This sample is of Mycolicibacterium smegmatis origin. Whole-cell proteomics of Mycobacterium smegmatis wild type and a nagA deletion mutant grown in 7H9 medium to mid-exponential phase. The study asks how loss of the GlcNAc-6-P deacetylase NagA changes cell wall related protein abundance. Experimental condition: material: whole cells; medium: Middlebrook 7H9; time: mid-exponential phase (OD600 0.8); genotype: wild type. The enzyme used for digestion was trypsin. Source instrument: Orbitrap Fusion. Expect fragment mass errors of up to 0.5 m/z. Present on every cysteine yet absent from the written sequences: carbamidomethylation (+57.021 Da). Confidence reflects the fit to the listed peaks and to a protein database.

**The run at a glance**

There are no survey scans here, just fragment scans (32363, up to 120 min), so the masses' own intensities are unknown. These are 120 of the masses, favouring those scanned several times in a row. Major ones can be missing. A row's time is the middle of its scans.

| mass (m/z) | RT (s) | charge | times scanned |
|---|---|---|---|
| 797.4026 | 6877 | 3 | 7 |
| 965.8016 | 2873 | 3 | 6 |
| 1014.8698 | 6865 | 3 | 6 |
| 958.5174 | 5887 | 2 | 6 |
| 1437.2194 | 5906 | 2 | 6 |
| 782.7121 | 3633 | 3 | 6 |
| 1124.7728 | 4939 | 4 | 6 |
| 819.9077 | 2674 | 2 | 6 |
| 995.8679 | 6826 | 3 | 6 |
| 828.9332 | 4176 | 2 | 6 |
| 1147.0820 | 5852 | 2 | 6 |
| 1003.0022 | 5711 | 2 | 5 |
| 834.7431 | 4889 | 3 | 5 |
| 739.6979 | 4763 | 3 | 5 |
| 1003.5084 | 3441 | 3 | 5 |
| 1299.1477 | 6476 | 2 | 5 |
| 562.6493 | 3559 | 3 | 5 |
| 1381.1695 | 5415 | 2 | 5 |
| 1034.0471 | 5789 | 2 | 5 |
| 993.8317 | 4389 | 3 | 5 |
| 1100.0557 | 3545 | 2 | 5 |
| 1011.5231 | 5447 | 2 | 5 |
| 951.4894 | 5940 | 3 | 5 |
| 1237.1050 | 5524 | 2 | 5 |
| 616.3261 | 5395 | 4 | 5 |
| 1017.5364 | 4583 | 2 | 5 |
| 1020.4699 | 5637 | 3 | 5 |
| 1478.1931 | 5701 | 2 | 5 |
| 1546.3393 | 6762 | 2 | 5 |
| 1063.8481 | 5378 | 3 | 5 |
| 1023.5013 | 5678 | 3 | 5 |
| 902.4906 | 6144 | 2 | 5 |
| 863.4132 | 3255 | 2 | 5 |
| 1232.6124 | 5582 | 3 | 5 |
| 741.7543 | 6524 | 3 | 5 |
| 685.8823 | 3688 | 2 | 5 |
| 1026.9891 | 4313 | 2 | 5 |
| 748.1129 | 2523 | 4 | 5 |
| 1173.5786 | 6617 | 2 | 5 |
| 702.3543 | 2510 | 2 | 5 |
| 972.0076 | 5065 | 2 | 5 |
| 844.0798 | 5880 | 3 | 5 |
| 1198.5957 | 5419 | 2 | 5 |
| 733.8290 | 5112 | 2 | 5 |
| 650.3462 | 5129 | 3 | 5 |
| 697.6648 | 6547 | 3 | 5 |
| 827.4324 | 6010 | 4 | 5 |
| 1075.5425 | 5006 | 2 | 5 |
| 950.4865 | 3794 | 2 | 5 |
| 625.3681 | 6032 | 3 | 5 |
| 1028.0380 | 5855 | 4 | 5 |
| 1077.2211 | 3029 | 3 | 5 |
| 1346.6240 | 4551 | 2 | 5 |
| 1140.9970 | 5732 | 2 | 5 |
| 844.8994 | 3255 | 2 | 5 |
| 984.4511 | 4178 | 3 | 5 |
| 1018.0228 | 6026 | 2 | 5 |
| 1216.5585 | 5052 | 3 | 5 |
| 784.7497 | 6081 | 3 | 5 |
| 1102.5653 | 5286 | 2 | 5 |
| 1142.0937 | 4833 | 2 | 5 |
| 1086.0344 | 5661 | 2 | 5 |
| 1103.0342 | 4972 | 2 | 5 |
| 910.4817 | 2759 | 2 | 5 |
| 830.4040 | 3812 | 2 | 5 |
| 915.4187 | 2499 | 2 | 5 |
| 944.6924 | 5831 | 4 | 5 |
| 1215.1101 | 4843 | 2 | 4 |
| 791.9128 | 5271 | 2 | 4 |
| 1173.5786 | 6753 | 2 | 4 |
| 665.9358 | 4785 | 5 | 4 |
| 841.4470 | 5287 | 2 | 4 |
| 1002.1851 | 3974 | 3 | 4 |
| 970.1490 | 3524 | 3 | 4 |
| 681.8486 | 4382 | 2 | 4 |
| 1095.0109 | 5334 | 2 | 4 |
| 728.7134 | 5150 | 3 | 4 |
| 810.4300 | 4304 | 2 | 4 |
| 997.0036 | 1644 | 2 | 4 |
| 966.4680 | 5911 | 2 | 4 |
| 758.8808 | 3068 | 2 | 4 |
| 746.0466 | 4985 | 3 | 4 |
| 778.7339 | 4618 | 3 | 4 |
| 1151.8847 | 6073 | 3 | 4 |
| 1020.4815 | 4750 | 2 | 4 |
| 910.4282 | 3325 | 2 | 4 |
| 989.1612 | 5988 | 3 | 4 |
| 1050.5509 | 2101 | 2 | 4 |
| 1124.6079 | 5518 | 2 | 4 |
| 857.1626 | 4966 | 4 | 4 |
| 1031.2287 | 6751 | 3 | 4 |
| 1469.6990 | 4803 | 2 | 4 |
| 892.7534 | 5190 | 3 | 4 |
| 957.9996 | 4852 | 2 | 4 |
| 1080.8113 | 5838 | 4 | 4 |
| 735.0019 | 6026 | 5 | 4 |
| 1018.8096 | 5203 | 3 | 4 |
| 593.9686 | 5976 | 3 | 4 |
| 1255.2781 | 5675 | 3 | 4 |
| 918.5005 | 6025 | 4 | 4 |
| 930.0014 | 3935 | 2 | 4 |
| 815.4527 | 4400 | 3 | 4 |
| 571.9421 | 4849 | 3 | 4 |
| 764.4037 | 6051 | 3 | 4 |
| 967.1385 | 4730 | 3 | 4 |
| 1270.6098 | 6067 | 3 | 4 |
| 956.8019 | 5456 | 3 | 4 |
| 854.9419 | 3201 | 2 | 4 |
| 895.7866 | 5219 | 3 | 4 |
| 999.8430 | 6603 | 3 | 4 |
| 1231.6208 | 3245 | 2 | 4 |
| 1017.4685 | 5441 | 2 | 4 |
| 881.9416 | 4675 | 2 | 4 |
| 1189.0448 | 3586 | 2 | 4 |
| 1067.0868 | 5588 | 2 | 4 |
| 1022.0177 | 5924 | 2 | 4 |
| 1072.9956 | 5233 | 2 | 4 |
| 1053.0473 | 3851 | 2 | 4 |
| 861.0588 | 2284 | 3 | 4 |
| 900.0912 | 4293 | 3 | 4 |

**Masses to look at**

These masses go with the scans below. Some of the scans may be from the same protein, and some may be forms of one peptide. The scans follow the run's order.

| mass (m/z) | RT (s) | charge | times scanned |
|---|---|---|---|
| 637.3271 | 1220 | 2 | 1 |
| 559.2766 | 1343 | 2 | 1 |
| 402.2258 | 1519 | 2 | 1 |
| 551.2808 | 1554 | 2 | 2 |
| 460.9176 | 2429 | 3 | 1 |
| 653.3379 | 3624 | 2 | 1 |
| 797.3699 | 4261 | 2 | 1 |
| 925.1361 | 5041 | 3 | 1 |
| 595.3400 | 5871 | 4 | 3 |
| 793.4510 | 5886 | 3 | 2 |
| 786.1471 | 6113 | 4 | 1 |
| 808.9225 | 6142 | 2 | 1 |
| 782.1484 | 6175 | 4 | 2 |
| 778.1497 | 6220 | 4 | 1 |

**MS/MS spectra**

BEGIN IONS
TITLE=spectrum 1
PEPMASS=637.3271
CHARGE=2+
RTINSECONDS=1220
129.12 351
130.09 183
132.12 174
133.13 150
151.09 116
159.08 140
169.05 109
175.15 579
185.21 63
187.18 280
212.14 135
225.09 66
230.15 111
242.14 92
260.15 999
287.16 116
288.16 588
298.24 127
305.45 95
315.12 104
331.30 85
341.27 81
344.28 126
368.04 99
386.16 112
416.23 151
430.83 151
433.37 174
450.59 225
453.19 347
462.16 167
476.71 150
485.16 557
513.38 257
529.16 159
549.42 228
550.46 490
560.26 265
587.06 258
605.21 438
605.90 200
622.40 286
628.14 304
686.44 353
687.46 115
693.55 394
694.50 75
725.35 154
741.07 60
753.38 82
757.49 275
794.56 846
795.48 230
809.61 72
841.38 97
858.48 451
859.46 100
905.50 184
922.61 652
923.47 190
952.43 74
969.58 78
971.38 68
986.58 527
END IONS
Marked peaks:
* 175.15 = y_1 +R
* 549.42 = y_4 +VM[+15.9949]K
* 686.44 = y_5 +H
* 757.49 = y_6 +A
* 858.48 = y_7 +T
* 986.58 = y_8 +Q
* 587.06 = y_9^2+ +W
* 288.16 = b_2 +TW
* 416.23 = b_3 +Q
* 725.35 = b_6 +TAH
* 971.38 = b_8 +VM[+15.9949]
* 550.46 = b_9^2+ +K
* 969.58 = y_8-NH3
* 260.15 = a_2
* 628.14 = precursor-H2O^2+
* 159.08 = immonium W
* 687.46 = y_5 isotope
* 859.46 = y_7 isotope
Plausible peptides: {"TWQTAHVM[+15.9949]KR": "99%"}

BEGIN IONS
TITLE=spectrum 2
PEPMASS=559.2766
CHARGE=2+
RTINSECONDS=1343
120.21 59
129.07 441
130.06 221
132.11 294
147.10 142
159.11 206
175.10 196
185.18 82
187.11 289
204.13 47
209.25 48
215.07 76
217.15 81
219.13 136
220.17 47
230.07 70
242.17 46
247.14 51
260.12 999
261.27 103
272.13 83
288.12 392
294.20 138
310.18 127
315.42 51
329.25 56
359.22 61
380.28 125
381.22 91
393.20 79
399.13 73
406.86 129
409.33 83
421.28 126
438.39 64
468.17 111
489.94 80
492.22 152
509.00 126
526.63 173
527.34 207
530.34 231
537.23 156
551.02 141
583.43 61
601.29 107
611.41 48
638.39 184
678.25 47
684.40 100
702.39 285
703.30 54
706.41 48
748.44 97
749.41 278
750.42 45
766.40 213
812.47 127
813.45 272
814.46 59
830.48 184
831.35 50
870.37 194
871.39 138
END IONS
Compared with scan 1, the neutral mass is about 156.10 Da lighter. Recurring here: that scan's b_2. Shifted by that mass: scan 1's y_4 to 393.20 (y_3 here), y_5 to 530.34 (y_4 here), y_6 to 601.29 (y_5 here), y_7 to 702.39 (y_6 here), y_8 to 830.48 (y_7 here).
Marked peaks:
* 147.10 = y_1 +K
* 294.20 = y_2 +M[+15.9949]
* 393.20 = y_3 +V
* 530.34 = y_4 +H
* 601.29 = y_5 +A
* 702.39 = y_6 +T
* 830.48 = y_7 +Q
* 509.00 = y_8^2+ +W
* 288.12 = b_2 +TW
* 129.07 = y_1-H2O
* 583.43 = y_5-H2O
* 684.40 = y_6-H2O
* 812.47 = y_7-H2O
* 813.45 = y_7-NH3
* 399.13 = b_3-NH3
* 260.12 = a_2
* 159.11 = immonium W
* 703.30 = y_6 isotope
* 814.46 = y_7-NH3 isotope
* 831.35 = y_7 isotope
Plausible peptides: {"TWQTAHVM[+15.9949]K": "99%"}

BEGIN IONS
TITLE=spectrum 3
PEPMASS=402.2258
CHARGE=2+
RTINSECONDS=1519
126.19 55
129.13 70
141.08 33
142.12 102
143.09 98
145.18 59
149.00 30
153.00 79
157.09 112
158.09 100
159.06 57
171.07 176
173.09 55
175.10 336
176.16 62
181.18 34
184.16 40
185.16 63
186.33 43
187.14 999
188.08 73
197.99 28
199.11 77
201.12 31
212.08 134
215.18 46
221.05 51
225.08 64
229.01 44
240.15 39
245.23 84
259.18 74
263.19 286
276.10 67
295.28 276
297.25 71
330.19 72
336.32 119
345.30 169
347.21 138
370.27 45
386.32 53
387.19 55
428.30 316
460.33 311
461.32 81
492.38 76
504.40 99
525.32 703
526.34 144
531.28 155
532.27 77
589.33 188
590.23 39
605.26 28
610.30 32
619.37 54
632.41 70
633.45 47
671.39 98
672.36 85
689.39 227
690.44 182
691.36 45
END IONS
Marked peaks:
* 175.10 = y_1 +R
* 504.40 = y_4 +VVM
* 171.07 = b_2 +IG
* 157.09 = y_1-H2O
* 387.19 = y_3-H2O
Plausible peptides: {"IGEVVMR": "70%"}

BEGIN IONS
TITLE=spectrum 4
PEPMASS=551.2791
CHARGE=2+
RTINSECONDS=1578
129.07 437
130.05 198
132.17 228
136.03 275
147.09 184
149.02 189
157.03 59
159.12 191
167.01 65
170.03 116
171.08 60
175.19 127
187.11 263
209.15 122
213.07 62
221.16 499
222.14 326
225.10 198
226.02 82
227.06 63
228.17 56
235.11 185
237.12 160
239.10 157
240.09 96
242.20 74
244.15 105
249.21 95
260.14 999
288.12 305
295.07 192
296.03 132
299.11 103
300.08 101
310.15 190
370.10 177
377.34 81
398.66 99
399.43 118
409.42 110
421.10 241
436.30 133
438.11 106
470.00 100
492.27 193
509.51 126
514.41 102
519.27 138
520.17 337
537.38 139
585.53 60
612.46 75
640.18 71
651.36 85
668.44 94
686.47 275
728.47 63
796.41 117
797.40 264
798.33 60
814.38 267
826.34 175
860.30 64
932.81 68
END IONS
Relative to scan 2, this peptide measures about 16.00 Da lighter. The peaks in common include scan 2's b_2 and y_1. Shifted by that mass: that scan's y_3 to 377.34, y_4 to 514.41, y_5 to 585.53, y_6 to 686.47, y_7 to 814.38.
Marked peaks:
* 147.09 = y_1 +K
* 377.34 = y_3 +VM
* 514.41 = y_4 +H
* 585.53 = y_5 +A
* 686.47 = y_6 +T
* 814.38 = y_7 +Q
* 288.12 = b_2 +TW
* 129.07 = y_1-H2O
* 797.40 = y_7-NH3
* 260.14 = a_2
* 796.41 = y_7-H2O or a_7
* 159.12 = immonium W
* 798.33 = y_7-NH3 isotope
Plausible peptides: {"TWQTAHVMK": "99%"}

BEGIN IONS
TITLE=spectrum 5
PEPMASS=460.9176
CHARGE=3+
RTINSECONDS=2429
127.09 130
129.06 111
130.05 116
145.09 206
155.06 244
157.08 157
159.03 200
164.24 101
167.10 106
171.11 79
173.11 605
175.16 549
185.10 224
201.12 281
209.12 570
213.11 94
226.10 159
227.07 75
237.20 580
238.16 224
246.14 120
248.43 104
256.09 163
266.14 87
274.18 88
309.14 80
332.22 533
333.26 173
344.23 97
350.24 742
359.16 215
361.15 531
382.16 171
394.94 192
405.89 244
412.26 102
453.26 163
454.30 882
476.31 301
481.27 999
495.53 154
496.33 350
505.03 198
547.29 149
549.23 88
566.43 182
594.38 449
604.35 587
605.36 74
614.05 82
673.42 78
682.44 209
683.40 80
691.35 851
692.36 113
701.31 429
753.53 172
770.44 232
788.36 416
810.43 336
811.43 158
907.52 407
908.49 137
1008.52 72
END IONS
Marked peaks:
* 175.16 = y_1 +R
* 246.14 = y_2 +A
* 359.16 = y_3 +L
* 496.33 = y_4 +H
* 682.44 = y_5 +W
* 753.53 = y_6 +A
* 810.43 = y_7 +G
* 405.89 = y_7^2+
* 907.52 = y_8 +P
* 454.30 = y_8^2+
* 1008.52 = y_9 +T
* 505.03 = y_9^2+
* 173.11 = b_2 +AT
* 274.18 = b_3 +T
* 350.24 = b_8^2+
* 157.08 = y_1-H2O
* 171.11 = y_3-H2O^2+
* 155.06 = b_2-H2O
* 256.09 = b_3-H2O
* 145.09 = a_2
* 159.03 = immonium W
* 683.40 = y_5 isotope
* 811.43 = y_7 isotope
* 908.49 = y_8 isotope
Plausible peptides: {"ATTVTPGAWHLAR": "99%"}

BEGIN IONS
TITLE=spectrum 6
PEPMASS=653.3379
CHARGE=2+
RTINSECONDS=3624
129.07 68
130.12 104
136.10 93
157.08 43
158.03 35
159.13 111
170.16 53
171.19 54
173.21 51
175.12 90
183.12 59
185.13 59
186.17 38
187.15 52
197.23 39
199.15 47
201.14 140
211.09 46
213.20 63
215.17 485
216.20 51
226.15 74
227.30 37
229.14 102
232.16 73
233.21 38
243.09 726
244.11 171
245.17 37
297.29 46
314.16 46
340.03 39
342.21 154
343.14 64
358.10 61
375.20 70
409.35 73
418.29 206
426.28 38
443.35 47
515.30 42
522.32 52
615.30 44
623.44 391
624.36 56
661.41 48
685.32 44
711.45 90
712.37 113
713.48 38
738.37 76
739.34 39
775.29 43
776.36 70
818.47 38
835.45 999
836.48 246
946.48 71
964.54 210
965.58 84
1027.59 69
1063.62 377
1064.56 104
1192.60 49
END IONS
Marked peaks:
* 175.12 = y_1 +R
* 375.20 = y_3 +TV
* 522.32 = y_4 +F
* 623.44 = y_5 +T
* 738.37 = y_6 +D
* 835.45 = y_7 +P
* 418.29 = y_7^2+
* 964.54 = y_8 +E
* 1063.62 = y_9 +V
* 1192.60 = y_10 +E
* 243.09 = b_2 +IE
* 342.21 = b_3 +V
* 157.08 = y_1-H2O
* 818.47 = y_7-NH3
* 946.48 = y_8-H2O
* 226.15 = b_2-NH3
* 215.17 = a_2
* 314.16 = a_3
* 443.35 = a_4
* 624.36 = y_5 isotope
* 739.34 = y_6 isotope
* 836.48 = y_7 isotope
* 965.58 = y_8 isotope
* 1064.56 = y_9 isotope
Plausible peptides: {"IEVEPDTFTVR": "99%"}

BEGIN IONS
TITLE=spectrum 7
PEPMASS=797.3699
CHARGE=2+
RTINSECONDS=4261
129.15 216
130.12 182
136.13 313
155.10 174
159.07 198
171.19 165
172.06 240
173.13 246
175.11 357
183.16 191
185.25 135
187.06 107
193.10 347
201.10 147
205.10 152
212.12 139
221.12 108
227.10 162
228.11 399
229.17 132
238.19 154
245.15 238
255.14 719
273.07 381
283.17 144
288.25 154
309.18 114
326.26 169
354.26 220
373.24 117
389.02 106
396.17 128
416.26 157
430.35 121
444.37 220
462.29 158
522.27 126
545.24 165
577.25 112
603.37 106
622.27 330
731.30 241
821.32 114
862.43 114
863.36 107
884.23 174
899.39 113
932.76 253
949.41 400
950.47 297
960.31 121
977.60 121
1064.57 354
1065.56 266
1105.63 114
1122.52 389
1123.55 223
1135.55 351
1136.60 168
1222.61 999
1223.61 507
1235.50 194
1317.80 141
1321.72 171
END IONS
Marked peaks:
* 175.11 = y_1 +R
* 288.25 = y_2 +L
* 416.26 = y_3 +Q
* 545.24 = y_4 +E
* 731.30 = y_5 +W
* 862.43 = y_6 +M
* 949.41 = y_7 +S
* 1064.57 = y_8 +D
* 1135.55 = y_9 +A
* 1222.61 = y_10 +S
* 1321.72 = y_11 +V
* 172.06 = b_2 +GN
* 273.07 = b_3 +T
* 155.10 = b_2-NH3
* 255.14 = b_3-H2O
* 354.26 = b_4-H2O
* 245.15 = a_3
* 159.07 = immonium W
* 950.47 = y_7 isotope
* 1065.56 = y_8 isotope
* 1136.60 = y_9 isotope
* 1223.61 = y_10 isotope
Plausible peptides: {"GNTVSADSMWEQLR": "99%"}

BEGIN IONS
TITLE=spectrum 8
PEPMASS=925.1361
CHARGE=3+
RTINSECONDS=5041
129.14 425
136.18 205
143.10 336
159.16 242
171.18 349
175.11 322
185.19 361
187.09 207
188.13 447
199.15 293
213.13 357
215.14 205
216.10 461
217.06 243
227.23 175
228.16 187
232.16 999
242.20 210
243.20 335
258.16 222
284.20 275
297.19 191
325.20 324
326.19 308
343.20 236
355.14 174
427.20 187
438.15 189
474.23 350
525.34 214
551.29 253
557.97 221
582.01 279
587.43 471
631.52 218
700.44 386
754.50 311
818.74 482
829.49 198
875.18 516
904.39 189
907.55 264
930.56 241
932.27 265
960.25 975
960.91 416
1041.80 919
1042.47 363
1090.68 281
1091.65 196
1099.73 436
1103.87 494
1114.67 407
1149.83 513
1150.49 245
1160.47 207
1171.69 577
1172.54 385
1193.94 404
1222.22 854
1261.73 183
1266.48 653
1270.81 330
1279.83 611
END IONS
Marked peaks:
* 175.11 = y_1 +R
* 232.16 = y_2 +G
* 474.23 = y_5 +AGN
* 587.43 = y_6 +I
* 700.44 = y_7 +I
* 829.49 = y_8 +E
* 930.56 = y_9 +T
* 1114.67 = y_11 +PS
* 557.97 = y_11^2+
* 1171.69 = y_12 +G
* 1270.81 = y_13 +V
* 1103.87 = y_22^2+
* 1160.47 = y_23^2+ +I
* 1266.48 = y_25^2+ +PD
* 129.14 = b_2 +AG
* 243.20 = b_3 +N
* 1150.49 = b_23^2+
* 907.55 = y_18-H2O^2+
* 438.15 = b_5-NH3
* 551.29 = b_6-NH3
* 215.14 = a_3 or y_2-NH3
* 1172.54 = y_12 isotope
Plausible peptides: {"AGNPDIMSGVHPDLVVGPSTEIIAGNGR": "99%"}

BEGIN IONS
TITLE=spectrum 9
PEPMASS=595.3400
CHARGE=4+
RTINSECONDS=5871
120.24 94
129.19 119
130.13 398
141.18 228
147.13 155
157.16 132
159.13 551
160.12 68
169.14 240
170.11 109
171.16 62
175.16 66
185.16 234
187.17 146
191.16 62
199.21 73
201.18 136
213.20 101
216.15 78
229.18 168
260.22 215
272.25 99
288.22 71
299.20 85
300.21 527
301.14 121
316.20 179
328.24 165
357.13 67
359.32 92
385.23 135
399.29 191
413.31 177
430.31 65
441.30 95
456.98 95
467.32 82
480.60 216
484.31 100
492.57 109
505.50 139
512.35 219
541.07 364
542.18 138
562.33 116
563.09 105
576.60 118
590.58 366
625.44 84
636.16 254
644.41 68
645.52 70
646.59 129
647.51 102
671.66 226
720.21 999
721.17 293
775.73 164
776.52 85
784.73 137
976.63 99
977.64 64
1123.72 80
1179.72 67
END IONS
Marked peaks:
* 147.13 = y_1 +K
* 260.22 = y_2 +I
* 359.32 = y_3 +V
* 430.31 = y_4 +A
* 216.15 = y_4^2+
* 976.63 = y_9
* 1123.72 = y_10 +F
* 562.33 = y_10^2+
* 636.16 = y_11^2+ +F
* 671.66 = y_12^2+ +A
* 720.21 = y_13^2+ +P
* 480.60 = y_13^3+
* 784.73 = y_14^2+ +E
* 185.16 = b_2 +LA
* 300.21 = b_3 +D
* 413.31 = b_4 +L
* 512.35 = b_5 +V
* 625.44 = b_6 +L
* 129.19 = y_1-H2O
* 130.13 = y_1-NH3
* 157.16 = a_2
* 272.25 = a_3
* 385.23 = a_4
* 484.31 = a_5
* 590.58 = precursor-H2O^4+
* 120.24 = immonium F
* 159.13 = immonium W
* 977.64 = y_9 isotope
Plausible peptides: {"LADLVLWEPAFFGVRPHAVIK": "99%"}

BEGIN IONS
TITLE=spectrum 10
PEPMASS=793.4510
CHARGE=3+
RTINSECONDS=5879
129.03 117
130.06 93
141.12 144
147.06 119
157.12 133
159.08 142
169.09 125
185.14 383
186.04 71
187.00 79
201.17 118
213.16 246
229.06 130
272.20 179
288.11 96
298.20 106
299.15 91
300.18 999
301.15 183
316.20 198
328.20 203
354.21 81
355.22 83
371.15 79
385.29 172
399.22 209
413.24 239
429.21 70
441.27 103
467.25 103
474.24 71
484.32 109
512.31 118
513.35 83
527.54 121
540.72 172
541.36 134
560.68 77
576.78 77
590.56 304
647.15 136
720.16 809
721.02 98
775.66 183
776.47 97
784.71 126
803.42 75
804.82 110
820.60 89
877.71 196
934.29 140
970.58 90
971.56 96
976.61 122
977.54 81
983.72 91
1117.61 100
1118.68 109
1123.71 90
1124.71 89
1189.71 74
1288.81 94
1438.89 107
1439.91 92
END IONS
The same neutral mass as scan 9, in a different charge state and at about the same time. Shared peaks include that scan's b_3, b_4, b_5, y_1, y_9, y_10, y_13^2+ and y_14^2+.
Marked peaks:
* 147.06 = y_1 +K
* 820.60 = y_7
* 976.61 = y_9 +GV
* 1123.71 = y_10 +F
* 1438.89 = y_13 +PAF
* 720.16 = y_13^2+
* 784.71 = y_14^2+ +E
* 877.71 = y_15^2+ +W
* 934.29 = y_16^2+ +L
* 983.72 = y_17^2+ +V
* 185.14 = b_2 +LA
* 300.18 = b_3 +D
* 413.24 = b_4 +L
* 512.31 = b_5 +V
* 129.03 = y_1-H2O
* 803.42 = y_7-NH3
* 775.66 = y_14-H2O^2+
* 157.12 = a_2
* 272.20 = a_3
* 385.29 = a_4
* 484.32 = a_5
* 159.08 = immonium W
* 977.54 = y_9 isotope
* 1439.91 = y_13 isotope
Plausible peptides: {"LADLVLWEPAFFGVRPHAVIK": "99%"}

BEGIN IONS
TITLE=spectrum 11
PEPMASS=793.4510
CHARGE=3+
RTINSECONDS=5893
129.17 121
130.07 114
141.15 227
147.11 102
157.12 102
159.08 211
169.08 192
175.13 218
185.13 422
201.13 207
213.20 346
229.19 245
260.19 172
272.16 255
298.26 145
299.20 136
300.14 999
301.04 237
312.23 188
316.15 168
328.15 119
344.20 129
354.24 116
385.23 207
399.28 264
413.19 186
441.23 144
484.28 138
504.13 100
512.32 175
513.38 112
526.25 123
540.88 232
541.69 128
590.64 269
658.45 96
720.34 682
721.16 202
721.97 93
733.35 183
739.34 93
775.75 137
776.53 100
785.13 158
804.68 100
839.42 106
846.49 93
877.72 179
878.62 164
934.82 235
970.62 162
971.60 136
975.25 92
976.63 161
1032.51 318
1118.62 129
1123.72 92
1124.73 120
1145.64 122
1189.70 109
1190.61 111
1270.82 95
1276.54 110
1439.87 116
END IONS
Same precursor as scan 10 and at about the same time. The peaks in common include scan 10's b_3, b_4, b_5, y_1, y_9, y_10, y_13^2+ and y_15^2+.
Marked peaks:
* 147.11 = y_1 +K
* 260.19 = y_2 +I
* 976.63 = y_9
* 1123.72 = y_10 +F
* 1270.82 = y_11 +F
* 720.34 = y_13^2+ +PA
* 877.72 = y_15^2+ +WE
* 185.13 = b_2 +LA
* 300.14 = b_3 +D
* 413.19 = b_4 +L
* 512.32 = b_5 +V
* 975.25 = b_17^2+
* 157.12 = a_2
* 272.16 = a_3
* 385.23 = a_4
* 484.28 = a_5
* 159.08 = immonium W
Plausible peptides: {"LADLVLWEPAFFGVRPHAVIK": "99%"}

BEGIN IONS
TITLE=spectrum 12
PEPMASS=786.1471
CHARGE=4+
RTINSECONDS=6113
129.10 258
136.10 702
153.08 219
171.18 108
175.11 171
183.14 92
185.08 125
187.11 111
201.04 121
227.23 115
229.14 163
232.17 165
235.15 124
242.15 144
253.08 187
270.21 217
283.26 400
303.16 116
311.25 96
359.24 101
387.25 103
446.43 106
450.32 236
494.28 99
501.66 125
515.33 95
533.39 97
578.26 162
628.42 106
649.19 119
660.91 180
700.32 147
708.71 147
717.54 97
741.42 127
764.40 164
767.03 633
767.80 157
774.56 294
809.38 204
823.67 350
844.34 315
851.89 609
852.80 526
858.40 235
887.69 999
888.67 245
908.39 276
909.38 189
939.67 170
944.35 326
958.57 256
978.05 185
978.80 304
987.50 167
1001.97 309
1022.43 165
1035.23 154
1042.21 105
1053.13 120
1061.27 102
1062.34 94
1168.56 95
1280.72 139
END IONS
Marked peaks:
* 175.11 = y_1 +R
* 232.17 = y_2 +G
* 450.32 = y_4 +AM[+15.9949]
* 578.26 = y_5 +Q
* 649.19 = y_6 +A
* 764.40 = y_7 +D
* 908.39 = y_9 +GS
* 1168.56 = y_11 +M[+15.9949]I
* 628.42 = y_12^2+ +S
* 270.21 = b_2 +IR
* 939.67 = b_9
* 1280.72 = b_12 +DLL
* 767.03 = b_14^2+ +HD
* 823.67 = b_15^2+ +I
* 851.89 = b_16^2+ +G
* 887.69 = b_17^2+ +A
* 944.35 = b_18^2+ +I
* 987.50 = b_19^2+ +S
* 1061.27 = b_20^2+ +M[+15.9949]
* 242.15 = a_2
* 909.38 = y_9 isotope
Plausible peptides: {"IRPSTIAAEDLLHDIGAISM[+15.9949]IGSDAQAM[+15.9949]GR": "99%"}

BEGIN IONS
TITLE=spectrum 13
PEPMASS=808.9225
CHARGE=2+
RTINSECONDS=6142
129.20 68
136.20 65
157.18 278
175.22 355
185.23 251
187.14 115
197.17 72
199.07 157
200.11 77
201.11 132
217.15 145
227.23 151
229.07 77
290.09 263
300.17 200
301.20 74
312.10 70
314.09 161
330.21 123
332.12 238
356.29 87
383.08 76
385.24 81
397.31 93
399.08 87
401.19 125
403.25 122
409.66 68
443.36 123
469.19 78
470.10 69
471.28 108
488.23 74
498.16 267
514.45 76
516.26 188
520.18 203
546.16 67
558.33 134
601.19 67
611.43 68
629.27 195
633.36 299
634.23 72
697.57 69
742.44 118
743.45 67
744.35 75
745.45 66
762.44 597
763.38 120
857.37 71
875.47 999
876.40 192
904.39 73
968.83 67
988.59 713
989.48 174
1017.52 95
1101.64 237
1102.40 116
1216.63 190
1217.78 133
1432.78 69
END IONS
Marked peaks:
* 175.22 = y_1 +R
* 290.09 = y_2 +D
* 520.18 = y_4 +TE
* 633.36 = y_5 +I
* 762.44 = y_6 +E
* 875.47 = y_7 +I
* 988.59 = y_8 +L
* 1101.64 = y_9 +L
* 1216.63 = y_10 +D
* 1432.78 = y_12 +DT
* 185.23 = b_2 +LA
* 300.17 = b_3 +D
* 401.19 = b_4 +T
* 516.26 = b_5 +D
* 629.27 = b_6 +L
* 742.44 = b_7 +L
* 744.35 = y_6-H2O
* 857.37 = y_7-H2O
* 383.08 = b_4-H2O
* 498.16 = b_5-H2O
* 611.43 = b_6-H2O
* 488.23 = a_5
* 157.18 = a_2 or y_1-H2O
* 634.23 = y_5 isotope
* 743.45 = b_7 isotope
* 763.38 = y_6 isotope
* 876.40 = y_7 isotope
* 989.48 = y_8 isotope
* 1217.78 = y_10 isotope
Plausible peptides: {"LADTDLLIEITEDR": "99%"}

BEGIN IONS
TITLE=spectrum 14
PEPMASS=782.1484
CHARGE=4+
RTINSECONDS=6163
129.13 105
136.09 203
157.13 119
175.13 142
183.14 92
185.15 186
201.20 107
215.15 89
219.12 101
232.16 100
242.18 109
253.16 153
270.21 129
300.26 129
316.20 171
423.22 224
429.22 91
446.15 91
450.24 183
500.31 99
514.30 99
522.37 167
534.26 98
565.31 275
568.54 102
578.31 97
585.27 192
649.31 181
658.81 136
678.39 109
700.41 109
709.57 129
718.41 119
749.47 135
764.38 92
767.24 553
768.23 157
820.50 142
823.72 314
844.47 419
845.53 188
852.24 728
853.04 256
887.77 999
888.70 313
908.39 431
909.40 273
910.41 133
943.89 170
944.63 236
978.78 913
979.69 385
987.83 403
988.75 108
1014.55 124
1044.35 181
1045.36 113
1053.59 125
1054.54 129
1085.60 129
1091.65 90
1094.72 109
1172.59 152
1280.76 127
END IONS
Compared with scan 12, this peptide measures about 15.99 Da lighter. The peaks in common include scan 12's b_19^2+, y_1, y_2, y_4, y_5, y_6, y_7 and y_9.
Marked peaks:
* 175.13 = y_1 +R
* 232.16 = y_2 +G
* 450.24 = y_4 +AM[+15.9949]
* 578.31 = y_5 +Q
* 649.31 = y_6 +A
* 764.38 = y_7 +D
* 908.39 = y_9 +GS
* 270.21 = b_2 +IR
* 1054.54 = b_10
* 1280.76 = b_12 +LL
* 709.57 = b_13^2+ +H
* 767.24 = b_14^2+ +D
* 823.72 = b_15^2+ +I
* 852.24 = b_16^2+ +G
* 568.54 = b_16^3+
* 887.77 = b_17^2+ +A
* 943.89 = b_18^2+ +I
* 987.83 = b_19^2+ +S
* 157.13 = y_1-H2O
* 215.15 = y_2-NH3
* 253.16 = b_2-NH3
* 1172.59 = b_23-H2O^2+
* 242.18 = a_2
* 978.78 = b_19-H2O^2+ or b_29-H2O^3+
* 909.40 = y_9 isotope
Plausible peptides: {"IRPSTIAAEDLLHDIGAISMIGSDAQAM[+15.9949]GR": "99%"}

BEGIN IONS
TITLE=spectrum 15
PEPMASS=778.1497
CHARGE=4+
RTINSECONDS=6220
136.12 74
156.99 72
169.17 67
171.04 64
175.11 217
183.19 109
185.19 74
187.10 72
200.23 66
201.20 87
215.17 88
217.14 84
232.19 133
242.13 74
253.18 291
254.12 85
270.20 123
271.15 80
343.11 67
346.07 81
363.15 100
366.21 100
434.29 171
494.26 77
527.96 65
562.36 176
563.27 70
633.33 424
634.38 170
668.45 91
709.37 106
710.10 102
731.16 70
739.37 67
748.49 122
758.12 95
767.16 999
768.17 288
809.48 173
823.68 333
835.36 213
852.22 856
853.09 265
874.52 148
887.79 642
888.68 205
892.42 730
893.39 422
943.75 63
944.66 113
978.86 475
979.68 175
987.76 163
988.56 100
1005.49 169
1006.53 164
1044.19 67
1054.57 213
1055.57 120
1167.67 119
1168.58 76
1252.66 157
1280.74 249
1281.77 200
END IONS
Compared with scan 14, the neutral mass is about 15.99 Da lighter. The peaks in common include scan 14's b_13^2+, b_14^2+, b_15^2+, b_16^2+, b_17^2+, b_19^2+, y_1 and y_2. Shifted by that mass: that scan's y_4 to 434.29, y_5 to 562.36, y_6 to 633.33, y_7 to 748.49, y_9 to 892.42.
Marked peaks:
* 175.11 = y_1 +R
* 232.19 = y_2 +G
* 363.15 = y_3 +M
* 434.29 = y_4 +A
* 562.36 = y_5 +Q
* 633.33 = y_6 +A
* 748.49 = y_7 +D
* 835.36 = y_8 +S
* 892.42 = y_9 +G
* 1005.49 = y_10 +I
* 270.20 = b_2 +IR
* 668.45 = b_6
* 739.37 = b_7 +A
* 1054.57 = b_10 +AED
* 527.96 = b_10^2+
* 1167.67 = b_11 +L
* 1280.74 = b_12 +L
* 709.37 = b_13^2+ +H
* 767.16 = b_14^2+ +D
* 823.68 = b_15^2+ +I
* 852.22 = b_16^2+ +G
* 887.79 = b_17^2+ +A
* 987.76 = b_19^2+ +IS
* 215.17 = y_2-NH3
* 346.07 = y_3-NH3
* 253.18 = b_2-NH3
* 1044.19 = b_20-H2O^2+
* 242.13 = a_2
* 563.27 = y_5 isotope
* 634.38 = y_6 isotope
* 893.39 = y_9 isotope
* 1055.57 = b_10 isotope
* 1168.58 = b_11 isotope
* 1281.77 = b_12 isotope
Plausible peptides: {"IRPSTIAAEDLLHDIGAISMIGSDAQAMGR": "99%"}

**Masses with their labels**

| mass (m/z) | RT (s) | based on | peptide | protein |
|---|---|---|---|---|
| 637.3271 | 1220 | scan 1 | TWQTAHVM[+15.9949]KR | ureC |
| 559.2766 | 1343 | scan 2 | TWQTAHVM[+15.9949]K | ureC |
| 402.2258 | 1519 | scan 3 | IGEVVMR (uncertain) | ureC, if the peptide is right |
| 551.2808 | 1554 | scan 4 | TWQTAHVMK | ureC |
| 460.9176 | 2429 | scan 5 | ATTVTPGAWHLAR | ureC |
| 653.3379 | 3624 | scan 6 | IEVEPDTFTVR | ureC |
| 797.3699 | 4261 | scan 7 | GNTVSADSMWEQLR | ureC |
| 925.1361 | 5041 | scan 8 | AGNPDIMSGVHPDLVVGPSTEIIAGNGR | ureC |
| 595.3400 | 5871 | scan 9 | LADLVLWEPAFFGVRPHAVIK | ureC |
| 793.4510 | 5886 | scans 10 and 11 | LADLVLWEPAFFGVRPHAVIK | ureC |
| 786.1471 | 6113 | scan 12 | IRPSTIAAEDLLHDIGAISM[+15.9949]IGSDAQAM[+15.9949]GR | ureC |
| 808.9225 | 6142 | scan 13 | LADTDLLIEITEDR | ureC |
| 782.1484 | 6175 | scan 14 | IRPSTIAAEDLLHDIGAISMIGSDAQAM[+15.9949]GR | ureC |
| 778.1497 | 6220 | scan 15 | IRPSTIAAEDLLHDIGAISMIGSDAQAMGR | ureC |

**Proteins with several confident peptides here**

- Scans 1, 2, 4, 5, 6, 7, 8, 9, 10, 11, 12, 13, 14 and 15: 9 peptides of Urease subunit alpha (ureC, A0QYE0). These scans cover residues 23-36, 104-131, 174-186, 204-217, 344-373, 381-390, 439-459 and 544-554 of its 577 residues. Scan 3 may belong here too.